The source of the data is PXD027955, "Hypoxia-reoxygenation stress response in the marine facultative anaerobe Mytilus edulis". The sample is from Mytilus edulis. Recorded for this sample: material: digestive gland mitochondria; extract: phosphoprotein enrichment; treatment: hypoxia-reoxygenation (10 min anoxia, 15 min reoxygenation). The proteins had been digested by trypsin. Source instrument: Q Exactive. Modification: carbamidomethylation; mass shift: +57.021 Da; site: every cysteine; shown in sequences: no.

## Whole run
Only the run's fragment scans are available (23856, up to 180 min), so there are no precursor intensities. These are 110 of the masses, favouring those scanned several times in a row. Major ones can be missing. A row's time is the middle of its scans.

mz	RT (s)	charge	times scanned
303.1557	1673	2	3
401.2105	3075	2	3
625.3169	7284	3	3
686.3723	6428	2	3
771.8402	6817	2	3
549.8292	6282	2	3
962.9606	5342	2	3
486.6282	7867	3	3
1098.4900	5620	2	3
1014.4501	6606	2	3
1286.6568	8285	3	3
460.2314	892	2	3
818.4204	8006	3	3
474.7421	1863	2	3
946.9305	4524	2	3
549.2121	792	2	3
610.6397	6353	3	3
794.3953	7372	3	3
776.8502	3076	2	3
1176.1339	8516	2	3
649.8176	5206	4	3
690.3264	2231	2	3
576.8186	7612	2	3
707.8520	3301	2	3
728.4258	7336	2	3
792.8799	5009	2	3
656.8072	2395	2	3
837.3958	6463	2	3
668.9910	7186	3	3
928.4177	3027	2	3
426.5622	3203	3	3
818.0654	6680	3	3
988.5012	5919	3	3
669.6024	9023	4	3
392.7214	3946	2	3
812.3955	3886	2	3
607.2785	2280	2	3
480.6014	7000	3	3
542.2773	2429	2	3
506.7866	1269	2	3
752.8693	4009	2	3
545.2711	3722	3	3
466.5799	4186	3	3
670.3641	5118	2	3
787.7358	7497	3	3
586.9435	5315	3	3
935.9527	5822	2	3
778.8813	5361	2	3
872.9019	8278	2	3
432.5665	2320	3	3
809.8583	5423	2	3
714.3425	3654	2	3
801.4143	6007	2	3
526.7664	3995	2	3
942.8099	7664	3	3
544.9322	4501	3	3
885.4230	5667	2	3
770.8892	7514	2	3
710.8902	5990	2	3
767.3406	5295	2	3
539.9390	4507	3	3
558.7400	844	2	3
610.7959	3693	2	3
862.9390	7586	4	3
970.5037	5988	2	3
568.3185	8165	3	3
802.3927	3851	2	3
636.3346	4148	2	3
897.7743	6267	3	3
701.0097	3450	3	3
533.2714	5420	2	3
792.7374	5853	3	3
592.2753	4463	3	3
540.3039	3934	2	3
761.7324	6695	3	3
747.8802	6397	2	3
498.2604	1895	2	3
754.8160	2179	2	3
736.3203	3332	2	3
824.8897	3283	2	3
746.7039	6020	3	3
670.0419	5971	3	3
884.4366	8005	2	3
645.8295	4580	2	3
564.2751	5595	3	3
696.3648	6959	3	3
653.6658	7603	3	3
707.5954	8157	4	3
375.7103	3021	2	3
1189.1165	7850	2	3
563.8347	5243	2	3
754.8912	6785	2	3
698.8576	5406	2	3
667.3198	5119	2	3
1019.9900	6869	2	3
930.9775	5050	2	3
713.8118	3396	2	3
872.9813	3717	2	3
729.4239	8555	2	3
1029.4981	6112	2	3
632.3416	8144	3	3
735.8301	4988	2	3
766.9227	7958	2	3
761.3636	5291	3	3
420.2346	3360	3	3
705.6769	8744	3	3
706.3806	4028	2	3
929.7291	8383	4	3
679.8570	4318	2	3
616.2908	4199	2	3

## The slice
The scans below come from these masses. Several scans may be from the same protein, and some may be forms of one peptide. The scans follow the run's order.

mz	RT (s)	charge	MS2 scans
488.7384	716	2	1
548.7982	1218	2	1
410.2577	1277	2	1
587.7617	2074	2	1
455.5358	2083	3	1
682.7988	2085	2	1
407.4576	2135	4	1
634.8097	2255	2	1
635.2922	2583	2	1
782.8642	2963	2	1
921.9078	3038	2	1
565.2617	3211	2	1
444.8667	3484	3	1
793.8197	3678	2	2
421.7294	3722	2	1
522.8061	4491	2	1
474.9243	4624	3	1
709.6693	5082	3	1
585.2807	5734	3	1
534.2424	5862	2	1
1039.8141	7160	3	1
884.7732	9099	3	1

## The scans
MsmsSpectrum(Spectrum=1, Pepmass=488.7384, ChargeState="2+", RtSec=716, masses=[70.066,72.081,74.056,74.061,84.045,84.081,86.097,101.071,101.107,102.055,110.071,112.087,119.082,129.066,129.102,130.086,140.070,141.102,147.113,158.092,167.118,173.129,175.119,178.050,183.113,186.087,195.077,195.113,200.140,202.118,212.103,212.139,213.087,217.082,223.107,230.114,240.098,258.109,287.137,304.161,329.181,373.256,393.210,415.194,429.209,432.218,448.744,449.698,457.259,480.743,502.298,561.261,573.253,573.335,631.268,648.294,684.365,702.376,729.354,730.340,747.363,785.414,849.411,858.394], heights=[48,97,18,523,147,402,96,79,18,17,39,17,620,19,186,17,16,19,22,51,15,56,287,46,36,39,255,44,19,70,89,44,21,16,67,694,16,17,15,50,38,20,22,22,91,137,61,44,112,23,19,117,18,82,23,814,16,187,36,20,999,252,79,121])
Peptide call: TQVSEQER
Confidence: 99%
Could also be: nothing close
Fragment annotation: 72.081 = imm V, 74.061 = a1, 84.045 = imm E-H2O, 101.071 = imm Q, 102.055 = imm E, 112.087 = imm R-NH3, 158.092 = y1-NH3, 175.119 = y1, 202.118 = a2, 212.103 = b2-H2O, 213.087 = b2-NH3, 217.082 = internal-SE, 230.114 = b2, 240.098 = internal-EQ-H2O, 258.109 = internal-EQ, 287.137 = y2-NH3, 304.161 = y2, 329.181 = b3, 415.194 = y3-NH3, 429.209 = y7-H2O 2+, 432.218 = y3, 561.261 = y4, 631.268 = y5-NH3, 648.294 = y5, 729.354 = y6-H2O, 730.340 = y6-NH3, 747.363 = y6, 858.394 = y7-NH3

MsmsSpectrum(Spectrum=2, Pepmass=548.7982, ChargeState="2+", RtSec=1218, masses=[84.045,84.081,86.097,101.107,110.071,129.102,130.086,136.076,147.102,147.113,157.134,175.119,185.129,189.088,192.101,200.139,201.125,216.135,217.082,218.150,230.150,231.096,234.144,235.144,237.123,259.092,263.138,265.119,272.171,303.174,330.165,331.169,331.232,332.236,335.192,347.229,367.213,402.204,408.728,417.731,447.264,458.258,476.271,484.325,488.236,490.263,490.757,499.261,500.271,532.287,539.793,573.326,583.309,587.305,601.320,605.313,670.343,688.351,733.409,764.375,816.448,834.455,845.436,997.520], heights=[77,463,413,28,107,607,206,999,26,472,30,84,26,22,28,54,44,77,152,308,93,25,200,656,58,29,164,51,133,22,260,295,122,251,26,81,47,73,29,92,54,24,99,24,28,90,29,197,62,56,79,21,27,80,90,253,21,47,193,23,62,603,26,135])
Peptide call: VYTKEELSK
Confidence: 99%
Could also be: nothing close
Fragment annotation: 84.045 = imm E-H2O, 84.081 = imm K-NH3, 86.097 = imm L/I, 101.107 = imm K, 129.102 = y1-H2O, 130.086 = y1-NH3, 136.076 = imm Y, 147.113 = y1, 201.125 = internal-LS, 216.135 = y2-H2O, 230.150 = internal-TK, 231.096 = internal-EE-CO, 234.144 = y2, 235.144 = a2, 237.123 = internal-YT-CO, 259.092 = internal-EE, 263.138 = b2, 265.119 = internal-YT, 330.165 = internal-ELS, 347.229 = y3, 408.728 = y7-H2O 2+, 417.731 = y7 2+, 458.258 = y4-H2O, 476.271 = y4, 488.236 = internal-TKEE, 490.263 = y8-H2O 2+, 499.261 = y8 2+, 500.271 = internal-KEEL, 539.793 = precursor-H2O 2+, 587.305 = y5-H2O, 605.313 = y5, 733.409 = y6, 816.448 = y7-H2O, 834.455 = y7, 845.436 = b7-H2O, 997.520 = y8

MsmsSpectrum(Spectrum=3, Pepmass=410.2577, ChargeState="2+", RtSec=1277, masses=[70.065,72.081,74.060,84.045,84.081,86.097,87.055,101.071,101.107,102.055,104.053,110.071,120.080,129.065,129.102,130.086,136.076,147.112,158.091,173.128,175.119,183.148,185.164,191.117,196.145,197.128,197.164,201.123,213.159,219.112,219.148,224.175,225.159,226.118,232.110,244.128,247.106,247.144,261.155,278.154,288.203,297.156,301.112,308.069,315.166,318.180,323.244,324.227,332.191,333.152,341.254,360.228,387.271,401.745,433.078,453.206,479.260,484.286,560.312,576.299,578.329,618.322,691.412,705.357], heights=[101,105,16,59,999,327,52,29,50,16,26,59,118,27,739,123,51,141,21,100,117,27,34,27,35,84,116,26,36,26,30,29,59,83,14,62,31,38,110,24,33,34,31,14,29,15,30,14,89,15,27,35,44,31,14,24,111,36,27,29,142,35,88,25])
Peptide call: KLVFANK
Confidence: 99%
Could also be: nothing close
Fragment annotation: 72.081 = imm V, 84.081 = imm K-NH3, 86.097 = imm L/I, 87.055 = imm N, 101.107 = a1, 120.080 = imm F, 129.102 = y1-H2O, 130.086 = y1-NH3, 147.112 = y1, 224.175 = b2-H2O, 225.159 = b2-NH3, 244.128 = y2-NH3, 261.155 = y2, 315.166 = y3-NH3, 318.180 = internal-VFA, 323.244 = b3-H2O, 324.227 = b3-NH3, 332.191 = y3, 333.152 = internal-FAN, 341.254 = b3, 360.228 = internal-LVF, 401.745 = precursor-NH3 2+, 479.260 = y4, 578.329 = y5, 691.412 = y6

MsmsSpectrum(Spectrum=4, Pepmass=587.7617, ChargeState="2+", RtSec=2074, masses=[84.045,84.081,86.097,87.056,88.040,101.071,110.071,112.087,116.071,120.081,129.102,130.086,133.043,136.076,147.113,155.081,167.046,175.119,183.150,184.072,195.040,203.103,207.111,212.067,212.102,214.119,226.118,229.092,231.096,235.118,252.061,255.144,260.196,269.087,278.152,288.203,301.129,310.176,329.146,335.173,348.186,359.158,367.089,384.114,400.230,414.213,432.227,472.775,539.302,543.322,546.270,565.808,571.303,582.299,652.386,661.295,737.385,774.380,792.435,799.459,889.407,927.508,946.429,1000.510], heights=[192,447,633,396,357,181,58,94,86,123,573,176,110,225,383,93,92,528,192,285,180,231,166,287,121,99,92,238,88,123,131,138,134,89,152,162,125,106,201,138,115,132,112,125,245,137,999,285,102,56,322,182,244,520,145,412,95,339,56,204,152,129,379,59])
Peptide call: NNGDLDNPGMK
Confidence: 99%
Could also be: nothing close
Fragment annotation: 84.081 = imm K-NH3, 86.097 = imm L/I, 87.056 = a1, 88.040 = imm D, 129.102 = y1-H2O, 130.086 = y1-NH3, 147.113 = y1, 212.067 = b2-NH3, 229.092 = b2, 269.087 = b3-NH3, 278.152 = y2, 335.173 = y3, 384.114 = b4-NH3, 414.213 = y4-H2O, 432.227 = y4, 546.270 = y5, 661.295 = y6, 774.380 = y7, 889.407 = y8, 946.429 = y9

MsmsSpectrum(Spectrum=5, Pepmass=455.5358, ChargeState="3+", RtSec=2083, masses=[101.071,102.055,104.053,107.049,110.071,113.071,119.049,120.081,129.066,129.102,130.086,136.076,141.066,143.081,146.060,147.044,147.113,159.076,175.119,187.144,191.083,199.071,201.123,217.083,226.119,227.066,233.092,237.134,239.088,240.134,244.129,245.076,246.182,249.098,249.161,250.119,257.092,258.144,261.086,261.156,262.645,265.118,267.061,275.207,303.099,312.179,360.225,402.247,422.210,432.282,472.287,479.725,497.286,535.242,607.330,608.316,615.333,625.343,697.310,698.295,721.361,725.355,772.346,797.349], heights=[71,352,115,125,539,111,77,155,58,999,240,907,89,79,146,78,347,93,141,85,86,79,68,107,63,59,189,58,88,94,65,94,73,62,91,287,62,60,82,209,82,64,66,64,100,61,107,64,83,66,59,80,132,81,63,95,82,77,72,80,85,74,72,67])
Peptide call: NYEDSMQHVNK
Confidence: 99%
Could also be: nothing close
Fragment annotation: 101.071 = imm Q, 102.055 = imm E, 104.053 = imm M, 110.071 = imm H, 129.102 = y1-H2O, 130.086 = y1-NH3, 136.076 = imm Y, 147.113 = y1, 244.129 = y2-NH3, 250.119 = a2, 261.086 = b2-NH3, 261.156 = y2, 360.225 = y3, 422.210 = y7 2+, 479.725 = y8 2+, 497.286 = y4, 535.242 = y9-H2O 2+, 608.316 = y5-NH3, 625.343 = y5

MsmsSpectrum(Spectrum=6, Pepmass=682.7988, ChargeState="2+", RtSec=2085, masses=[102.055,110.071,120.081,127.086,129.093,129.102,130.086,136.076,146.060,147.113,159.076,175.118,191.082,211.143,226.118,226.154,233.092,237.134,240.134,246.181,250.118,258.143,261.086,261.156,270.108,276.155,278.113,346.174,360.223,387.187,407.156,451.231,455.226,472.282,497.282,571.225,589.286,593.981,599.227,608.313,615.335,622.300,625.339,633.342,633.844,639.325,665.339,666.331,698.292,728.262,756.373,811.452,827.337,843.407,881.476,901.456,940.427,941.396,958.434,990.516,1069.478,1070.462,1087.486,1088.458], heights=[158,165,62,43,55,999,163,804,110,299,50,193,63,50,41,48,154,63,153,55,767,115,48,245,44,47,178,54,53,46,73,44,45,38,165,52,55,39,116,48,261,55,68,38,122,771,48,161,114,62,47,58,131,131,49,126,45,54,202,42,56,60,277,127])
Same neutral mass as scan 5, at another charge and at about the same time. Recurring here: scan 5's y1, y2, y3, y4 and y5.
Peptide call: NYEDSMQHVNK
Confidence: 99%
Could also be: nothing close
Fragment annotation: 102.055 = imm E, 110.071 = imm H, 129.102 = y1-H2O, 130.086 = y1-NH3, 136.076 = imm Y, 147.113 = y1, 237.134 = internal-HV, 250.118 = a2, 261.086 = b2-NH3, 261.156 = y2, 278.113 = b2, 360.223 = y3, 407.156 = b3, 497.282 = y4, 608.313 = y5-NH3, 625.339 = y5, 756.373 = y6, 843.407 = y7, 940.427 = y8-H2O, 958.434 = y8, 1069.478 = y9-H2O, 1070.462 = y9-NH3, 1087.486 = y9

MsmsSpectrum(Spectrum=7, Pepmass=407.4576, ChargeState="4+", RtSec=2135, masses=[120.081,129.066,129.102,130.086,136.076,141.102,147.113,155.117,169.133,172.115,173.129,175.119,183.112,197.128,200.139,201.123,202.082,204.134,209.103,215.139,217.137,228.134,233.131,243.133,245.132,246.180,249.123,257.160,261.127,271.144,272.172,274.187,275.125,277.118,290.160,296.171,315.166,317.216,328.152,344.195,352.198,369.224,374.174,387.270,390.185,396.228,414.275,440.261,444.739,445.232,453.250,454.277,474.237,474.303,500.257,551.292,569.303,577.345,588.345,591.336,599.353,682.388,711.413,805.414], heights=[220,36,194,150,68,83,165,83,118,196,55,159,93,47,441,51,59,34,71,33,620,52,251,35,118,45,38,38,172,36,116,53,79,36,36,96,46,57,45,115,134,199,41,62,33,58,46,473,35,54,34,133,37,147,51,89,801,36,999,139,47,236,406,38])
Peptide call: M[+15.9949]IFEGQNSIHHAVK
Confidence: 99%
Could also be: nothing close
Fragment annotation: 120.081 = imm F, 129.102 = y1-H2O, 130.086 = y1-NH3, 147.113 = y1, 197.128 = b2-CH4SO, 233.131 = a2, 246.180 = y2, 261.127 = b2, 296.171 = y5 2+, 317.216 = y3, 344.195 = y6-NH3 2+, 390.185 = b3-H2O, 396.228 = y7 2+, 444.739 = y8-NH3 2+, 453.250 = y8 2+, 454.277 = y4, 591.336 = y5

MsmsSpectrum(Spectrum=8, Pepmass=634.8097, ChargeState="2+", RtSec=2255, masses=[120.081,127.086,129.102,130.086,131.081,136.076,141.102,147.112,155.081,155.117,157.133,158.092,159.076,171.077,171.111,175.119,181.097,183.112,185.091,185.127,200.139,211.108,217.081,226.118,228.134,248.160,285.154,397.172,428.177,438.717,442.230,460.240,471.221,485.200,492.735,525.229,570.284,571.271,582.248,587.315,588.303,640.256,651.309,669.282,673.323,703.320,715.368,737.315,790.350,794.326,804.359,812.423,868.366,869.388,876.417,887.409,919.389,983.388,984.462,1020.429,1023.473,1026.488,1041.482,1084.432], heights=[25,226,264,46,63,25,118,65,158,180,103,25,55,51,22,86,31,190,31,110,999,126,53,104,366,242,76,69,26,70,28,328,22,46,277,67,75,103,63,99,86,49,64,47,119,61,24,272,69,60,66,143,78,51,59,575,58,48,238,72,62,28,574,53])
Peptide call: NIGPPSDQPDTK
Confidence: 99%
Could also be: nothing close
Fragment annotation: 127.086 = internal-GP-CO, 129.102 = y1-H2O, 130.086 = y1-NH3, 147.112 = y1, 155.081 = internal-GP, 171.111 = internal-IG, 185.091 = internal-PS, 200.139 = a2, 211.108 = b2-NH3, 217.081 = internal-DT, 226.118 = internal-QP, 228.134 = b2, 248.160 = y2, 285.154 = b3, 397.172 = internal-PPSD, 428.177 = internal-PSDQ, 442.230 = y4-H2O, 460.240 = y4, 492.735 = y9 2+, 525.229 = internal-PPSDQ, 570.284 = y5-H2O, 571.271 = y5-NH3, 588.303 = y5, 640.256 = internal-PSDQPD, 703.320 = y6, 790.350 = y7, 887.409 = y8, 984.462 = y9, 1023.473 = y10-H2O, 1041.482 = y10

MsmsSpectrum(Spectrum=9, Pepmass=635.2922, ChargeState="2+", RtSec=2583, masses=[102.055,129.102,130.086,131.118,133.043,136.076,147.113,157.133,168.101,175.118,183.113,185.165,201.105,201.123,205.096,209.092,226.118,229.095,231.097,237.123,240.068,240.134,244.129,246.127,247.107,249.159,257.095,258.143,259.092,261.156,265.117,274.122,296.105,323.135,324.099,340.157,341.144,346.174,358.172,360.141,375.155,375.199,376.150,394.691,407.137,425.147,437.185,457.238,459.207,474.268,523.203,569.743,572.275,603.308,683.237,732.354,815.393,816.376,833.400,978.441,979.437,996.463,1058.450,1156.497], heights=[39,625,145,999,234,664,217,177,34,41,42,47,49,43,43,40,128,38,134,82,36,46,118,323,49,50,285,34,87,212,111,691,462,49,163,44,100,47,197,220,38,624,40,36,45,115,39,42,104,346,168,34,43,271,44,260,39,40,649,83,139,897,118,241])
Peptide call: ICYTEEVNNK
Confidence: 99%
Could also be: nothing close
Fragment annotation: 102.055 = imm E, 129.102 = y1-H2O, 130.086 = y1-NH3, 133.043 = imm C(cam), 136.076 = imm Y, 147.113 = y1, 229.095 = internal-NN, 231.097 = internal-TE, 237.123 = internal-YT-CO, 244.129 = y2-NH3, 246.127 = a2, 247.107 = internal-YT-H2O, 259.092 = internal-EE, 261.156 = y2, 265.117 = internal-YT, 274.122 = b2, 296.105 = internal-CY-CO, 324.099 = internal-CY, 358.172 = y3-NH3, 360.141 = internal-TEE, 375.199 = y3, 407.137 = internal-CYT-H2O, 425.147 = internal-CYT, 437.185 = b3, 457.238 = y4-NH3, 459.207 = internal-TEEV, 474.268 = y4, 523.203 = internal-YTEE, 569.743 = y9-H2O 2+, 603.308 = y5, 732.354 = y6, 815.393 = y7-H2O, 816.376 = y7-NH3, 833.400 = y7, 979.437 = y8-NH3, 996.463 = y8, 1156.497 = y9

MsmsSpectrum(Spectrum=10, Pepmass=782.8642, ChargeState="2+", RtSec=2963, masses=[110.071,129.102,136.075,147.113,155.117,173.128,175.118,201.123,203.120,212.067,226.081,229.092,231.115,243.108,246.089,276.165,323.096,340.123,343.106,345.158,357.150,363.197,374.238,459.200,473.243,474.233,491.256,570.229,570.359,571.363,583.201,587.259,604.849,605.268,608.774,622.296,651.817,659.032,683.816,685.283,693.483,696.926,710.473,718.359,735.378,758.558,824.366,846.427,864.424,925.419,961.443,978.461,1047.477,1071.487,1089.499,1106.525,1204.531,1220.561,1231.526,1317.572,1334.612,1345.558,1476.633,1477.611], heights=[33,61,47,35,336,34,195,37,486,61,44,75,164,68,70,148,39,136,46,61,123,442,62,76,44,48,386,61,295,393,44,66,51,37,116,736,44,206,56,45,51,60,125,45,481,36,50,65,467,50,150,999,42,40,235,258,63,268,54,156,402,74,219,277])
Peptide call: VMNNQNELMQSTR
Confidence: 99%
Could also be: nothing close
Fragment annotation: 175.118 = y1, 203.120 = a2, 229.092 = internal-NN, 231.115 = b2, 243.108 = internal-NQ, 246.089 = internal-MN, 276.165 = y2, 345.158 = b3, 357.150 = internal-NNQ, 363.197 = y3, 459.200 = b4, 473.243 = y4-H2O, 474.233 = y4-NH3, 491.256 = y4, 570.229 = b5-NH3, 587.259 = b5, 605.268 = y5-NH3, 622.296 = y5, 718.359 = y6-NH3, 735.378 = y6, 864.424 = y7, 925.419 = b8-H2O, 961.443 = y8-NH3, 978.461 = y8, 1089.499 = y9-NH3, 1106.525 = y9, 1220.561 = y10, 1317.572 = y11-NH3, 1334.612 = y11

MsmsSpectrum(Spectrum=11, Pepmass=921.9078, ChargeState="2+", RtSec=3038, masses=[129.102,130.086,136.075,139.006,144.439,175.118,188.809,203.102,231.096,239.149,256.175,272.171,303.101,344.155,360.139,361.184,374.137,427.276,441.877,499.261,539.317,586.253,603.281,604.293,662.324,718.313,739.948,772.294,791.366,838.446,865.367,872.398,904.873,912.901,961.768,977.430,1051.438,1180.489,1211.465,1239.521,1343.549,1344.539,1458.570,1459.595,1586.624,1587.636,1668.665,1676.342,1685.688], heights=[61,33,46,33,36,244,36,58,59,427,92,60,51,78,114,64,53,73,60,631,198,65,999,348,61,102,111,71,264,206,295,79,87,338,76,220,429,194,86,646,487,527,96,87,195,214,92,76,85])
Peptide call: VRQDYEGEFDNQGER as its M+1 isotope
Confidence: 99%
Could also be: nothing close
Fragment annotation: 136.075 = imm Y, 175.118 = y1, 239.149 = b2-NH3, 256.175 = b2, 344.155 = y3-NH3, 361.184 = y3, 499.261 = b4, 586.253 = y5-NH3, 603.281 = y5, 662.324 = b5, 718.313 = y6, 791.366 = b6, 865.367 = y7, 977.430 = b8, 1051.438 = y9, 1180.489 = y10, 1239.521 = b10, 1343.549 = y11, 1458.570 = y12, 1586.624 = y13, 1587.636 = y13 M+1

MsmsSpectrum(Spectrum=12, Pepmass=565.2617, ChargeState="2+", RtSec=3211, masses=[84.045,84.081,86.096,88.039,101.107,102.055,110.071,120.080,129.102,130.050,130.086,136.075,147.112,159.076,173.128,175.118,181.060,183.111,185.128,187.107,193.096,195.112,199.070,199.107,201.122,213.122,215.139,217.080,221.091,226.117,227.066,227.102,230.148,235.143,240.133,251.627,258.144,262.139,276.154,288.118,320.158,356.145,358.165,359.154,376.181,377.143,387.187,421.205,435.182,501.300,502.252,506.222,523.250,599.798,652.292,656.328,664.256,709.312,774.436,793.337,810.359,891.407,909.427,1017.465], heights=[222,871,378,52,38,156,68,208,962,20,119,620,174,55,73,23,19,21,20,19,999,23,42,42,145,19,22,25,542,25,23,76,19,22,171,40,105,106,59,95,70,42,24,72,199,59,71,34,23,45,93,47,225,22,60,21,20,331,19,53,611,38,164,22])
Peptide call: GYVTGEFNDK
Confidence: 99%
Could also be: nothing close
Fragment annotation: 84.045 = imm E-H2O, 84.081 = imm K-NH3, 88.039 = imm D, 101.107 = imm K, 102.055 = imm E, 120.080 = imm F, 129.102 = y1-H2O, 130.086 = y1-NH3, 136.075 = imm Y, 147.112 = y1, 159.076 = internal-TG, 173.128 = internal-VT-CO, 183.111 = internal-VT-H2O, 193.096 = a2, 201.122 = internal-VT, 221.091 = b2, 240.133 = internal-VTG-H2O, 258.144 = internal-VTG, 262.139 = y2, 288.118 = internal-TGE, 320.158 = b3, 359.154 = y3-NH3, 376.181 = y3, 377.143 = internal-FND, 387.187 = internal-VTGE, 421.205 = b4, 435.182 = internal-TGEF, 506.222 = y4-NH3, 523.250 = y4, 652.292 = y5, 709.312 = y6, 793.337 = y7-NH3, 810.359 = y7, 909.427 = y8

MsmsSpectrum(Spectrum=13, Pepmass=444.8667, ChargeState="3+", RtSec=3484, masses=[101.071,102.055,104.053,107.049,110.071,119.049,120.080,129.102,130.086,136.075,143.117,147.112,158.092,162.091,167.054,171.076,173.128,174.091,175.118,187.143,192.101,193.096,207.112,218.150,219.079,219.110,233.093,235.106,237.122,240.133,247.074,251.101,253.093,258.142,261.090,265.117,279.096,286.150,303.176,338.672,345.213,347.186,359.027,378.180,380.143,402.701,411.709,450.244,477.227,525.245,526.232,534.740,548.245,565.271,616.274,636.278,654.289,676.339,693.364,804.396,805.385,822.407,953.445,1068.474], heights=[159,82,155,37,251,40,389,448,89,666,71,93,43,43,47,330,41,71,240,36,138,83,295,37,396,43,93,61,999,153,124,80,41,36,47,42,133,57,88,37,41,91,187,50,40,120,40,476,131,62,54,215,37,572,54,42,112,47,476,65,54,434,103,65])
Peptide call: no confident match

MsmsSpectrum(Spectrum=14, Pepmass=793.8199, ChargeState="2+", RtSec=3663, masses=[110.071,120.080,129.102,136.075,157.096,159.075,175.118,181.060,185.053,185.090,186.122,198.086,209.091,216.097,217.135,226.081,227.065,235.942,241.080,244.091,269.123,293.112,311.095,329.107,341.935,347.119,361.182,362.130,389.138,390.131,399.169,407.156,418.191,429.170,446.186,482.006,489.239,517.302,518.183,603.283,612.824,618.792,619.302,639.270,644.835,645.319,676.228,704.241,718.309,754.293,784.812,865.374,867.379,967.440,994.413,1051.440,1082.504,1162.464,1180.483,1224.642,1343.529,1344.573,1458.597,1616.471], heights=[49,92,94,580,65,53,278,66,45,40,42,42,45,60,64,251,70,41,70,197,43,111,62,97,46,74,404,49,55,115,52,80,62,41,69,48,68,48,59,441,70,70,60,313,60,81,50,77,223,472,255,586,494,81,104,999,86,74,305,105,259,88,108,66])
Peptide call: QDYEGEFDNQGER
Confidence: 99%
Could also be: nothing close
Fragment annotation: 120.080 = imm F, 136.075 = imm Y, 175.118 = y1, 216.097 = a2, 226.081 = b2-H2O, 227.065 = b2-NH3, 244.091 = b2, 293.112 = internal-YE, 361.182 = y3, 389.138 = b3-H2O, 390.131 = b3-NH3, 407.156 = b3, 429.170 = internal-NQGE, 489.239 = y4, 518.183 = b4-H2O, 603.283 = y5, 704.241 = b6-H2O, 718.309 = y6, 784.812 = precursor-H2O 2+, 865.374 = y7, 994.413 = y8, 1051.440 = y9, 1162.464 = y10-H2O, 1180.483 = y10, 1343.529 = y11

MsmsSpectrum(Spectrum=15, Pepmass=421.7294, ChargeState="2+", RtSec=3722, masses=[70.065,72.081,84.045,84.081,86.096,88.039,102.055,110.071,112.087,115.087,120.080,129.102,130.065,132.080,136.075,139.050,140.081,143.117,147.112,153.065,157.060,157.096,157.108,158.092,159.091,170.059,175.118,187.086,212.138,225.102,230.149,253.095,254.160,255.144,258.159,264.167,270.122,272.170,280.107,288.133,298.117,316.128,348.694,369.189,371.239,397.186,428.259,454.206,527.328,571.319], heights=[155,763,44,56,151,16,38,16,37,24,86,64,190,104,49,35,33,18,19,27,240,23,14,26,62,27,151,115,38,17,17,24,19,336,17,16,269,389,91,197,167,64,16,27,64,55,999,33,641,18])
Peptide call: EWVGVPR
Confidence: 99%
Could also be: nothing close
Fragment annotation: 70.065 = imm P, 72.081 = imm V, 84.045 = imm E-H2O, 102.055 = a1, 112.087 = imm R-NH3, 129.102 = internal-VG-CO, 157.096 = internal-VG, 157.108 = y1-H2O, 158.092 = y1-NH3, 159.091 = imm W, 175.118 = y1, 254.160 = y2-H2O, 255.144 = y2-NH3, 264.167 = y5 2+, 272.170 = y2, 288.133 = a2, 298.117 = b2-H2O, 316.128 = b2, 348.694 = y6-NH3 2+, 371.239 = y3, 397.186 = b3-H2O, 428.259 = y4, 454.206 = b4-H2O, 527.328 = y5

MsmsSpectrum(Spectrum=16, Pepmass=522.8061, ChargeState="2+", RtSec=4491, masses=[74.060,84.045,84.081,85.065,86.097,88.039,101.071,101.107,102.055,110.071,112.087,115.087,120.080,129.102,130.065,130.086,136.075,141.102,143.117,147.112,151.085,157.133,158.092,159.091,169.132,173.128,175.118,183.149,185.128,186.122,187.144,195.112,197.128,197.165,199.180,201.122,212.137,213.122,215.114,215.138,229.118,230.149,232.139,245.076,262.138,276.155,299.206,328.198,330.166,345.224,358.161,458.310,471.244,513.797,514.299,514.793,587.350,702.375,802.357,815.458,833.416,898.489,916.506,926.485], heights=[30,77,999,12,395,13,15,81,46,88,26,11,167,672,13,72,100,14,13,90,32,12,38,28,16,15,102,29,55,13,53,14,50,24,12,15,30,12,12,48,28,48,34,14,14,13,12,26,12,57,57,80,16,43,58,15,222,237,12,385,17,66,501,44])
Peptide call: KTLDELLGR
Confidence: 99%
Could also be: nothing close
Fragment annotation: 74.060 = imm T, 84.045 = imm E-H2O, 84.081 = imm K-NH3, 86.097 = imm L/I, 88.039 = imm D, 101.107 = a1, 102.055 = imm E, 112.087 = imm R-NH3, 158.092 = y1-NH3, 175.118 = y1, 187.144 = internal-TL-CO, 197.128 = internal-TL-H2O, 201.122 = internal-LD-CO, 212.137 = b2-H2O, 213.122 = b2-NH3, 215.114 = y2-NH3, 215.138 = internal-TL, 229.118 = internal-LD, 230.149 = b2, 232.139 = y2, 245.076 = internal-DE, 328.198 = y3-NH3, 330.166 = internal-TLD, 345.224 = y3, 358.161 = internal-LDE, 458.310 = y4, 471.244 = internal-LDEL, 513.797 = precursor-H2O 2+, 587.350 = y5, 702.375 = y6, 815.458 = y7, 898.489 = y8-H2O, 916.506 = y8

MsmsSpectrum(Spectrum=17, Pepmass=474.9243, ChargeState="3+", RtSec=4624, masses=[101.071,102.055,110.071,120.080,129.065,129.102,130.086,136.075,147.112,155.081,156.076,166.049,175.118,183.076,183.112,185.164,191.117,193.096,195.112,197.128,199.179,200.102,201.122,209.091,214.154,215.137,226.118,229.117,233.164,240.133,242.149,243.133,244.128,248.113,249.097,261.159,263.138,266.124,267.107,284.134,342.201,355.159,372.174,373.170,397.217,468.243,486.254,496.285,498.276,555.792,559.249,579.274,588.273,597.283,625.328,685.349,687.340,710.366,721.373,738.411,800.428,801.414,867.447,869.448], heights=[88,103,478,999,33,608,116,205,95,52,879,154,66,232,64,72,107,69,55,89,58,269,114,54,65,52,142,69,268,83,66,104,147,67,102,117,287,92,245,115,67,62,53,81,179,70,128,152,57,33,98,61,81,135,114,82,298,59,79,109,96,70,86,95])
Peptide call: AQIDKELEVLQH
Confidence: 99%
Could also be: nothing close
Fragment annotation: 101.071 = imm Q, 102.055 = imm E, 110.071 = imm H, 156.076 = y1, 183.076 = b2-NH3, 200.102 = b2, 240.133 = y4-NH3 2+, 266.124 = y2-H2O, 267.107 = y2-NH3, 284.134 = y2, 342.201 = internal-LEV, 355.159 = internal-DKE-H2O, 372.174 = internal-ELE, 373.170 = internal-DKE, 397.217 = y3, 486.254 = internal-IDKE, 496.285 = y4, 498.276 = y8 2+, 555.792 = y9 2+, 625.328 = y5, 685.349 = b6, 738.411 = y6, 867.447 = y7

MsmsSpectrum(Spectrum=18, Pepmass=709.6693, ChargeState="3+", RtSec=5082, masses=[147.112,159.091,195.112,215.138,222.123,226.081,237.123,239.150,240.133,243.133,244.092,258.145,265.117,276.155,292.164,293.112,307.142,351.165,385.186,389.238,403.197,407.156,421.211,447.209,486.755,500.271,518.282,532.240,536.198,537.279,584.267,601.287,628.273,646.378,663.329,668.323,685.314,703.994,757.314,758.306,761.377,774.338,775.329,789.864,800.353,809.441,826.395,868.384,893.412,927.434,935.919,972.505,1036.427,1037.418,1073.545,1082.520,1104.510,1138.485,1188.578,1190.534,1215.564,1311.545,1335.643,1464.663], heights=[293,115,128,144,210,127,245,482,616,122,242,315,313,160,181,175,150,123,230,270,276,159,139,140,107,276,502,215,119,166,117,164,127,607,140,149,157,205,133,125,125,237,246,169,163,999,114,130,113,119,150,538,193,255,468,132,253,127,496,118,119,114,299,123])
Peptide call: QKYENEFDTYYKELEK
Confidence: 99%
Could also be: nothing close
Fragment annotation: 147.112 = y1, 215.138 = internal-EL-CO, 226.081 = internal-EN-H2O, 237.123 = internal-TY-CO, 239.150 = b2-H2O, 240.133 = b2-NH3, 243.133 = internal-EL, 244.092 = internal-EN, 258.145 = y2-H2O, 265.117 = internal-TY, 276.155 = y2, 292.164 = internal-KY, 293.112 = internal-YE, 389.238 = y3, 403.197 = b3-NH3, 407.156 = internal-YEN, 486.755 = y7 2+, 500.271 = y4-H2O, 518.282 = y4, 532.240 = b4-NH3, 536.198 = internal-YENE, 537.279 = y8 2+, 584.267 = internal-YYKE, 646.378 = y5, 668.323 = y10 2+, 703.994 = precursor-NH3 3+, 774.338 = b6-H2O, 775.329 = b6-NH3, 789.864 = y12 2+, 809.441 = y6, 935.919 = y14 2+, 972.505 = y7, 1036.427 = b8-H2O, 1037.418 = b8-NH3, 1073.545 = y8, 1188.578 = y9, 1335.643 = y10

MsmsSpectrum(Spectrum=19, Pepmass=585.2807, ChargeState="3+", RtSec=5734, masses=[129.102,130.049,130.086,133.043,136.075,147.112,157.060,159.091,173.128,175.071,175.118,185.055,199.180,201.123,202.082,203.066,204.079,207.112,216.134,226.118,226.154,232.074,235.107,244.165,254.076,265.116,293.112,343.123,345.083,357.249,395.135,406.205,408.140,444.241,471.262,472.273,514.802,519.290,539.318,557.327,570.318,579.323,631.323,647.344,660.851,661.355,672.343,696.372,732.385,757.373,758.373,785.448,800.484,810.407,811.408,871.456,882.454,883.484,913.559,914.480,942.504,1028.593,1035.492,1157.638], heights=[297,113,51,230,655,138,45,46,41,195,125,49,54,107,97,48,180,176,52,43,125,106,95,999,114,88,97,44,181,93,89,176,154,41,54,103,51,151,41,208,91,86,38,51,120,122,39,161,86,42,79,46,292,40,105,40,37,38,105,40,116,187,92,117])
Peptide call: DSCAYEDISKLDLPK
Confidence: 99%
Could also be: nothing close
Fragment annotation: 129.102 = y1-H2O, 130.086 = y1-NH3, 133.043 = imm C(cam), 136.075 = imm Y, 147.112 = y1, 173.128 = internal-IS-CO, 175.071 = a2, 185.055 = b2-H2O, 201.123 = internal-IS, 203.066 = b2, 204.079 = internal-CA-CO, 207.112 = internal-AY-CO, 216.134 = internal-SK, 226.154 = y2-H2O, 232.074 = internal-CA, 235.107 = internal-AY, 244.165 = y2, 265.116 = internal-YE-CO, 293.112 = internal-YE, 345.083 = b3-H2O, 357.249 = y3, 395.135 = internal-CAY, 408.140 = internal-YED, 444.241 = internal-DISK, 472.273 = y4, 514.802 = y9 2+, 570.318 = y10-H2O 2+, 579.323 = y10 2+, 660.851 = y11 2+, 661.355 = y11 2+ M+1, 696.372 = y12 2+, 800.484 = y7, 913.559 = y8, 1028.593 = y9, 1157.638 = y10

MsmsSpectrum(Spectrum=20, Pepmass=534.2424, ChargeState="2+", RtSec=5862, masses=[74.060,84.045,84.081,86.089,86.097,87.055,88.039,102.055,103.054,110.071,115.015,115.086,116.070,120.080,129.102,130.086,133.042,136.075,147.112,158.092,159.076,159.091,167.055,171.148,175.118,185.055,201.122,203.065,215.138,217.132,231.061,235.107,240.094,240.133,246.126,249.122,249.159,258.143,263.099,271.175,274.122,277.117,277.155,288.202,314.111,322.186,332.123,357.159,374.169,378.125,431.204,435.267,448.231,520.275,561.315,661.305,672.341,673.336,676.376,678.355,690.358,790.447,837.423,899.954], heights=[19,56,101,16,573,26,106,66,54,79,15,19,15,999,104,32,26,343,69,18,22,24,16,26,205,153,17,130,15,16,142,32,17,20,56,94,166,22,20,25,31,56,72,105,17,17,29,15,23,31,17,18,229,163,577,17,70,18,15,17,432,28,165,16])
Peptide call: DDFELCLR
Confidence: 99%
Could also be: nothing close
Fragment annotation: 84.045 = imm E-H2O, 86.097 = imm L/I, 88.039 = a1, 102.055 = imm E, 120.080 = imm F, 133.042 = imm C(cam), 158.092 = y1-NH3, 175.118 = y1, 203.065 = a2, 231.061 = b2, 235.107 = internal-DF-CO, 246.126 = internal-LC-CO, 249.122 = internal-FE-CO, 263.099 = internal-DF, 271.175 = y2-NH3, 274.122 = internal-LC, 277.117 = internal-FE, 288.202 = y2, 378.125 = b3, 431.204 = y3-NH3, 448.231 = y3, 561.315 = y4, 672.341 = y5-H2O, 673.336 = y5-NH3, 690.358 = y5, 837.423 = y6

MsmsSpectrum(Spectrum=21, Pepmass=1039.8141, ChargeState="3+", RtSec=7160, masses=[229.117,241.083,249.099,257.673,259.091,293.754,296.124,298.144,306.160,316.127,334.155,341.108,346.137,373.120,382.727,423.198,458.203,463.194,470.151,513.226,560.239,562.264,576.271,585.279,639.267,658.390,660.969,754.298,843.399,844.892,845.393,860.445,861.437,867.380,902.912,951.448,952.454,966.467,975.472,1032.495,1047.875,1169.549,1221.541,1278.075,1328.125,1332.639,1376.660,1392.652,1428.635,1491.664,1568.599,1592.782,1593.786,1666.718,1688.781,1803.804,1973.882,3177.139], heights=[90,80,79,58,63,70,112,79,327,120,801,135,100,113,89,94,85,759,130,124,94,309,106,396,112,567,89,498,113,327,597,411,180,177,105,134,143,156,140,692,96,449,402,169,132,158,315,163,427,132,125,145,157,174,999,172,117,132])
Peptide call: none found

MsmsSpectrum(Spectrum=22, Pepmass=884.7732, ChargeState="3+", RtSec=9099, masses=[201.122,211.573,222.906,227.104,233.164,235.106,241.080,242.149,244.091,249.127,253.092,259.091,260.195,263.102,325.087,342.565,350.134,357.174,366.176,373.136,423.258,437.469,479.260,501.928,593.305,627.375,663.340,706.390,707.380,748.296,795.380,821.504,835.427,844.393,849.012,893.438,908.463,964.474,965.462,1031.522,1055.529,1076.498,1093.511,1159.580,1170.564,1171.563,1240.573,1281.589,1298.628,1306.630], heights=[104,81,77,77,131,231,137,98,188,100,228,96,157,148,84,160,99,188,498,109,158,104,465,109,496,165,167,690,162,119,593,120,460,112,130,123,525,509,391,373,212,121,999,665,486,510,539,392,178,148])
Peptide call: not identified

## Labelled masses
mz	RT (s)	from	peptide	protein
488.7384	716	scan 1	TQVSEQER	LMAN1 (A0A8S3REJ3)
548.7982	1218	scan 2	VYTKEELSK	Neuferricin,Neuferricin homolog (A0A8S3PXI8)
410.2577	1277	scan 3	KLVFANK	Neuferricin,Neuferricin homolog (A0A8S3PXI8)
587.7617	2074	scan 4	NNGDLDNPGMK	Neuferricin,Neuferricin homolog (A0A8S3PXI8)
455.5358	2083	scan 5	NYEDSMQHVNK	inositol-polyphosphate 5-phosphatase (A0A8S3QWF1)
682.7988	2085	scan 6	NYEDSMQHVNK	inositol-polyphosphate 5-phosphatase (A0A8S3QWF1)
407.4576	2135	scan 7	M[+15.9949]IFEGQNSIHHAVK	LMAN1 (A0A8S3REJ3)
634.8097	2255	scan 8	NIGPPSDQPDTK	Neuferricin,Neuferricin homolog (A0A8S3PXI8)
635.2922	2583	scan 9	ICYTEEVNNK	inositol-polyphosphate 5-phosphatase (A0A8S3QWF1)
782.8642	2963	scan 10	VMNNQNELMQSTR	a variant or close relative of LMAN1 (A0A8S3REJ3)
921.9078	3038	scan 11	VRQDYEGEFDNQGER as its M+1 isotope	LMAN1 (A0A8S3REJ3)
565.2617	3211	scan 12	GYVTGEFNDK	Neuferricin,Neuferricin homolog (A0A8S3PXI8)
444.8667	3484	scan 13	unlabelled	-
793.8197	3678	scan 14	QDYEGEFDNQGER	LMAN1 (A0A8S3REJ3)
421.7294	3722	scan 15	EWVGVPR	Neuferricin,Neuferricin homolog (A0A8S3PXI8)
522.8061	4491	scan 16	KTLDELLGR	LMAN1 (A0A8S3REJ3)
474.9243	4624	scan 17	AQIDKELEVLQH	Large ribosomal subunit protein mL50 (A0A8S3PTT0)
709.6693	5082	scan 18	QKYENEFDTYYKELEK	a variant or close relative of LMAN1 (A0A8S3REJ3)
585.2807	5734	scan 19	DSCAYEDISKLDLPK	Large ribosomal subunit protein mL50 (A0A8S3PTT0)
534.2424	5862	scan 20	DDFELCLR	LMAN1 (A0A8S3REJ3)
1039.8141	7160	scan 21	unlabelled	-
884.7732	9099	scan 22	unlabelled	-

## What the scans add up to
- Scans 1, 7, 10, 11, 14, 16, 18 and 20: 8 peptides of LMAN1 (MEDL_21313, A0A8S3REJ3) or of its close relatives.
- Scans 2, 3, 4, 8, 12 and 15: 6 peptides of Neuferricin,Neuferricin homolog (MEDL_1894, A0A8S3PXI8). These scans cover residues 60-68, 112-121, 176-182, 221-227, 244-255 and 259-269 of its 285 residues.
- Scans 5, 6 and 9: 2 peptides of inositol-polyphosphate 5-phosphatase (MEDL_15374, A0A8S3QWF1). These scans cover residues 56-66 and 314-323 of its 683 residues.
- Scans 17 and 19: 2 peptides of Large ribosomal subunit protein mL50 (MEDL_2182, A0A8S3PTT0). These scans cover residues 149-163 and 205-216 of its 216 residues.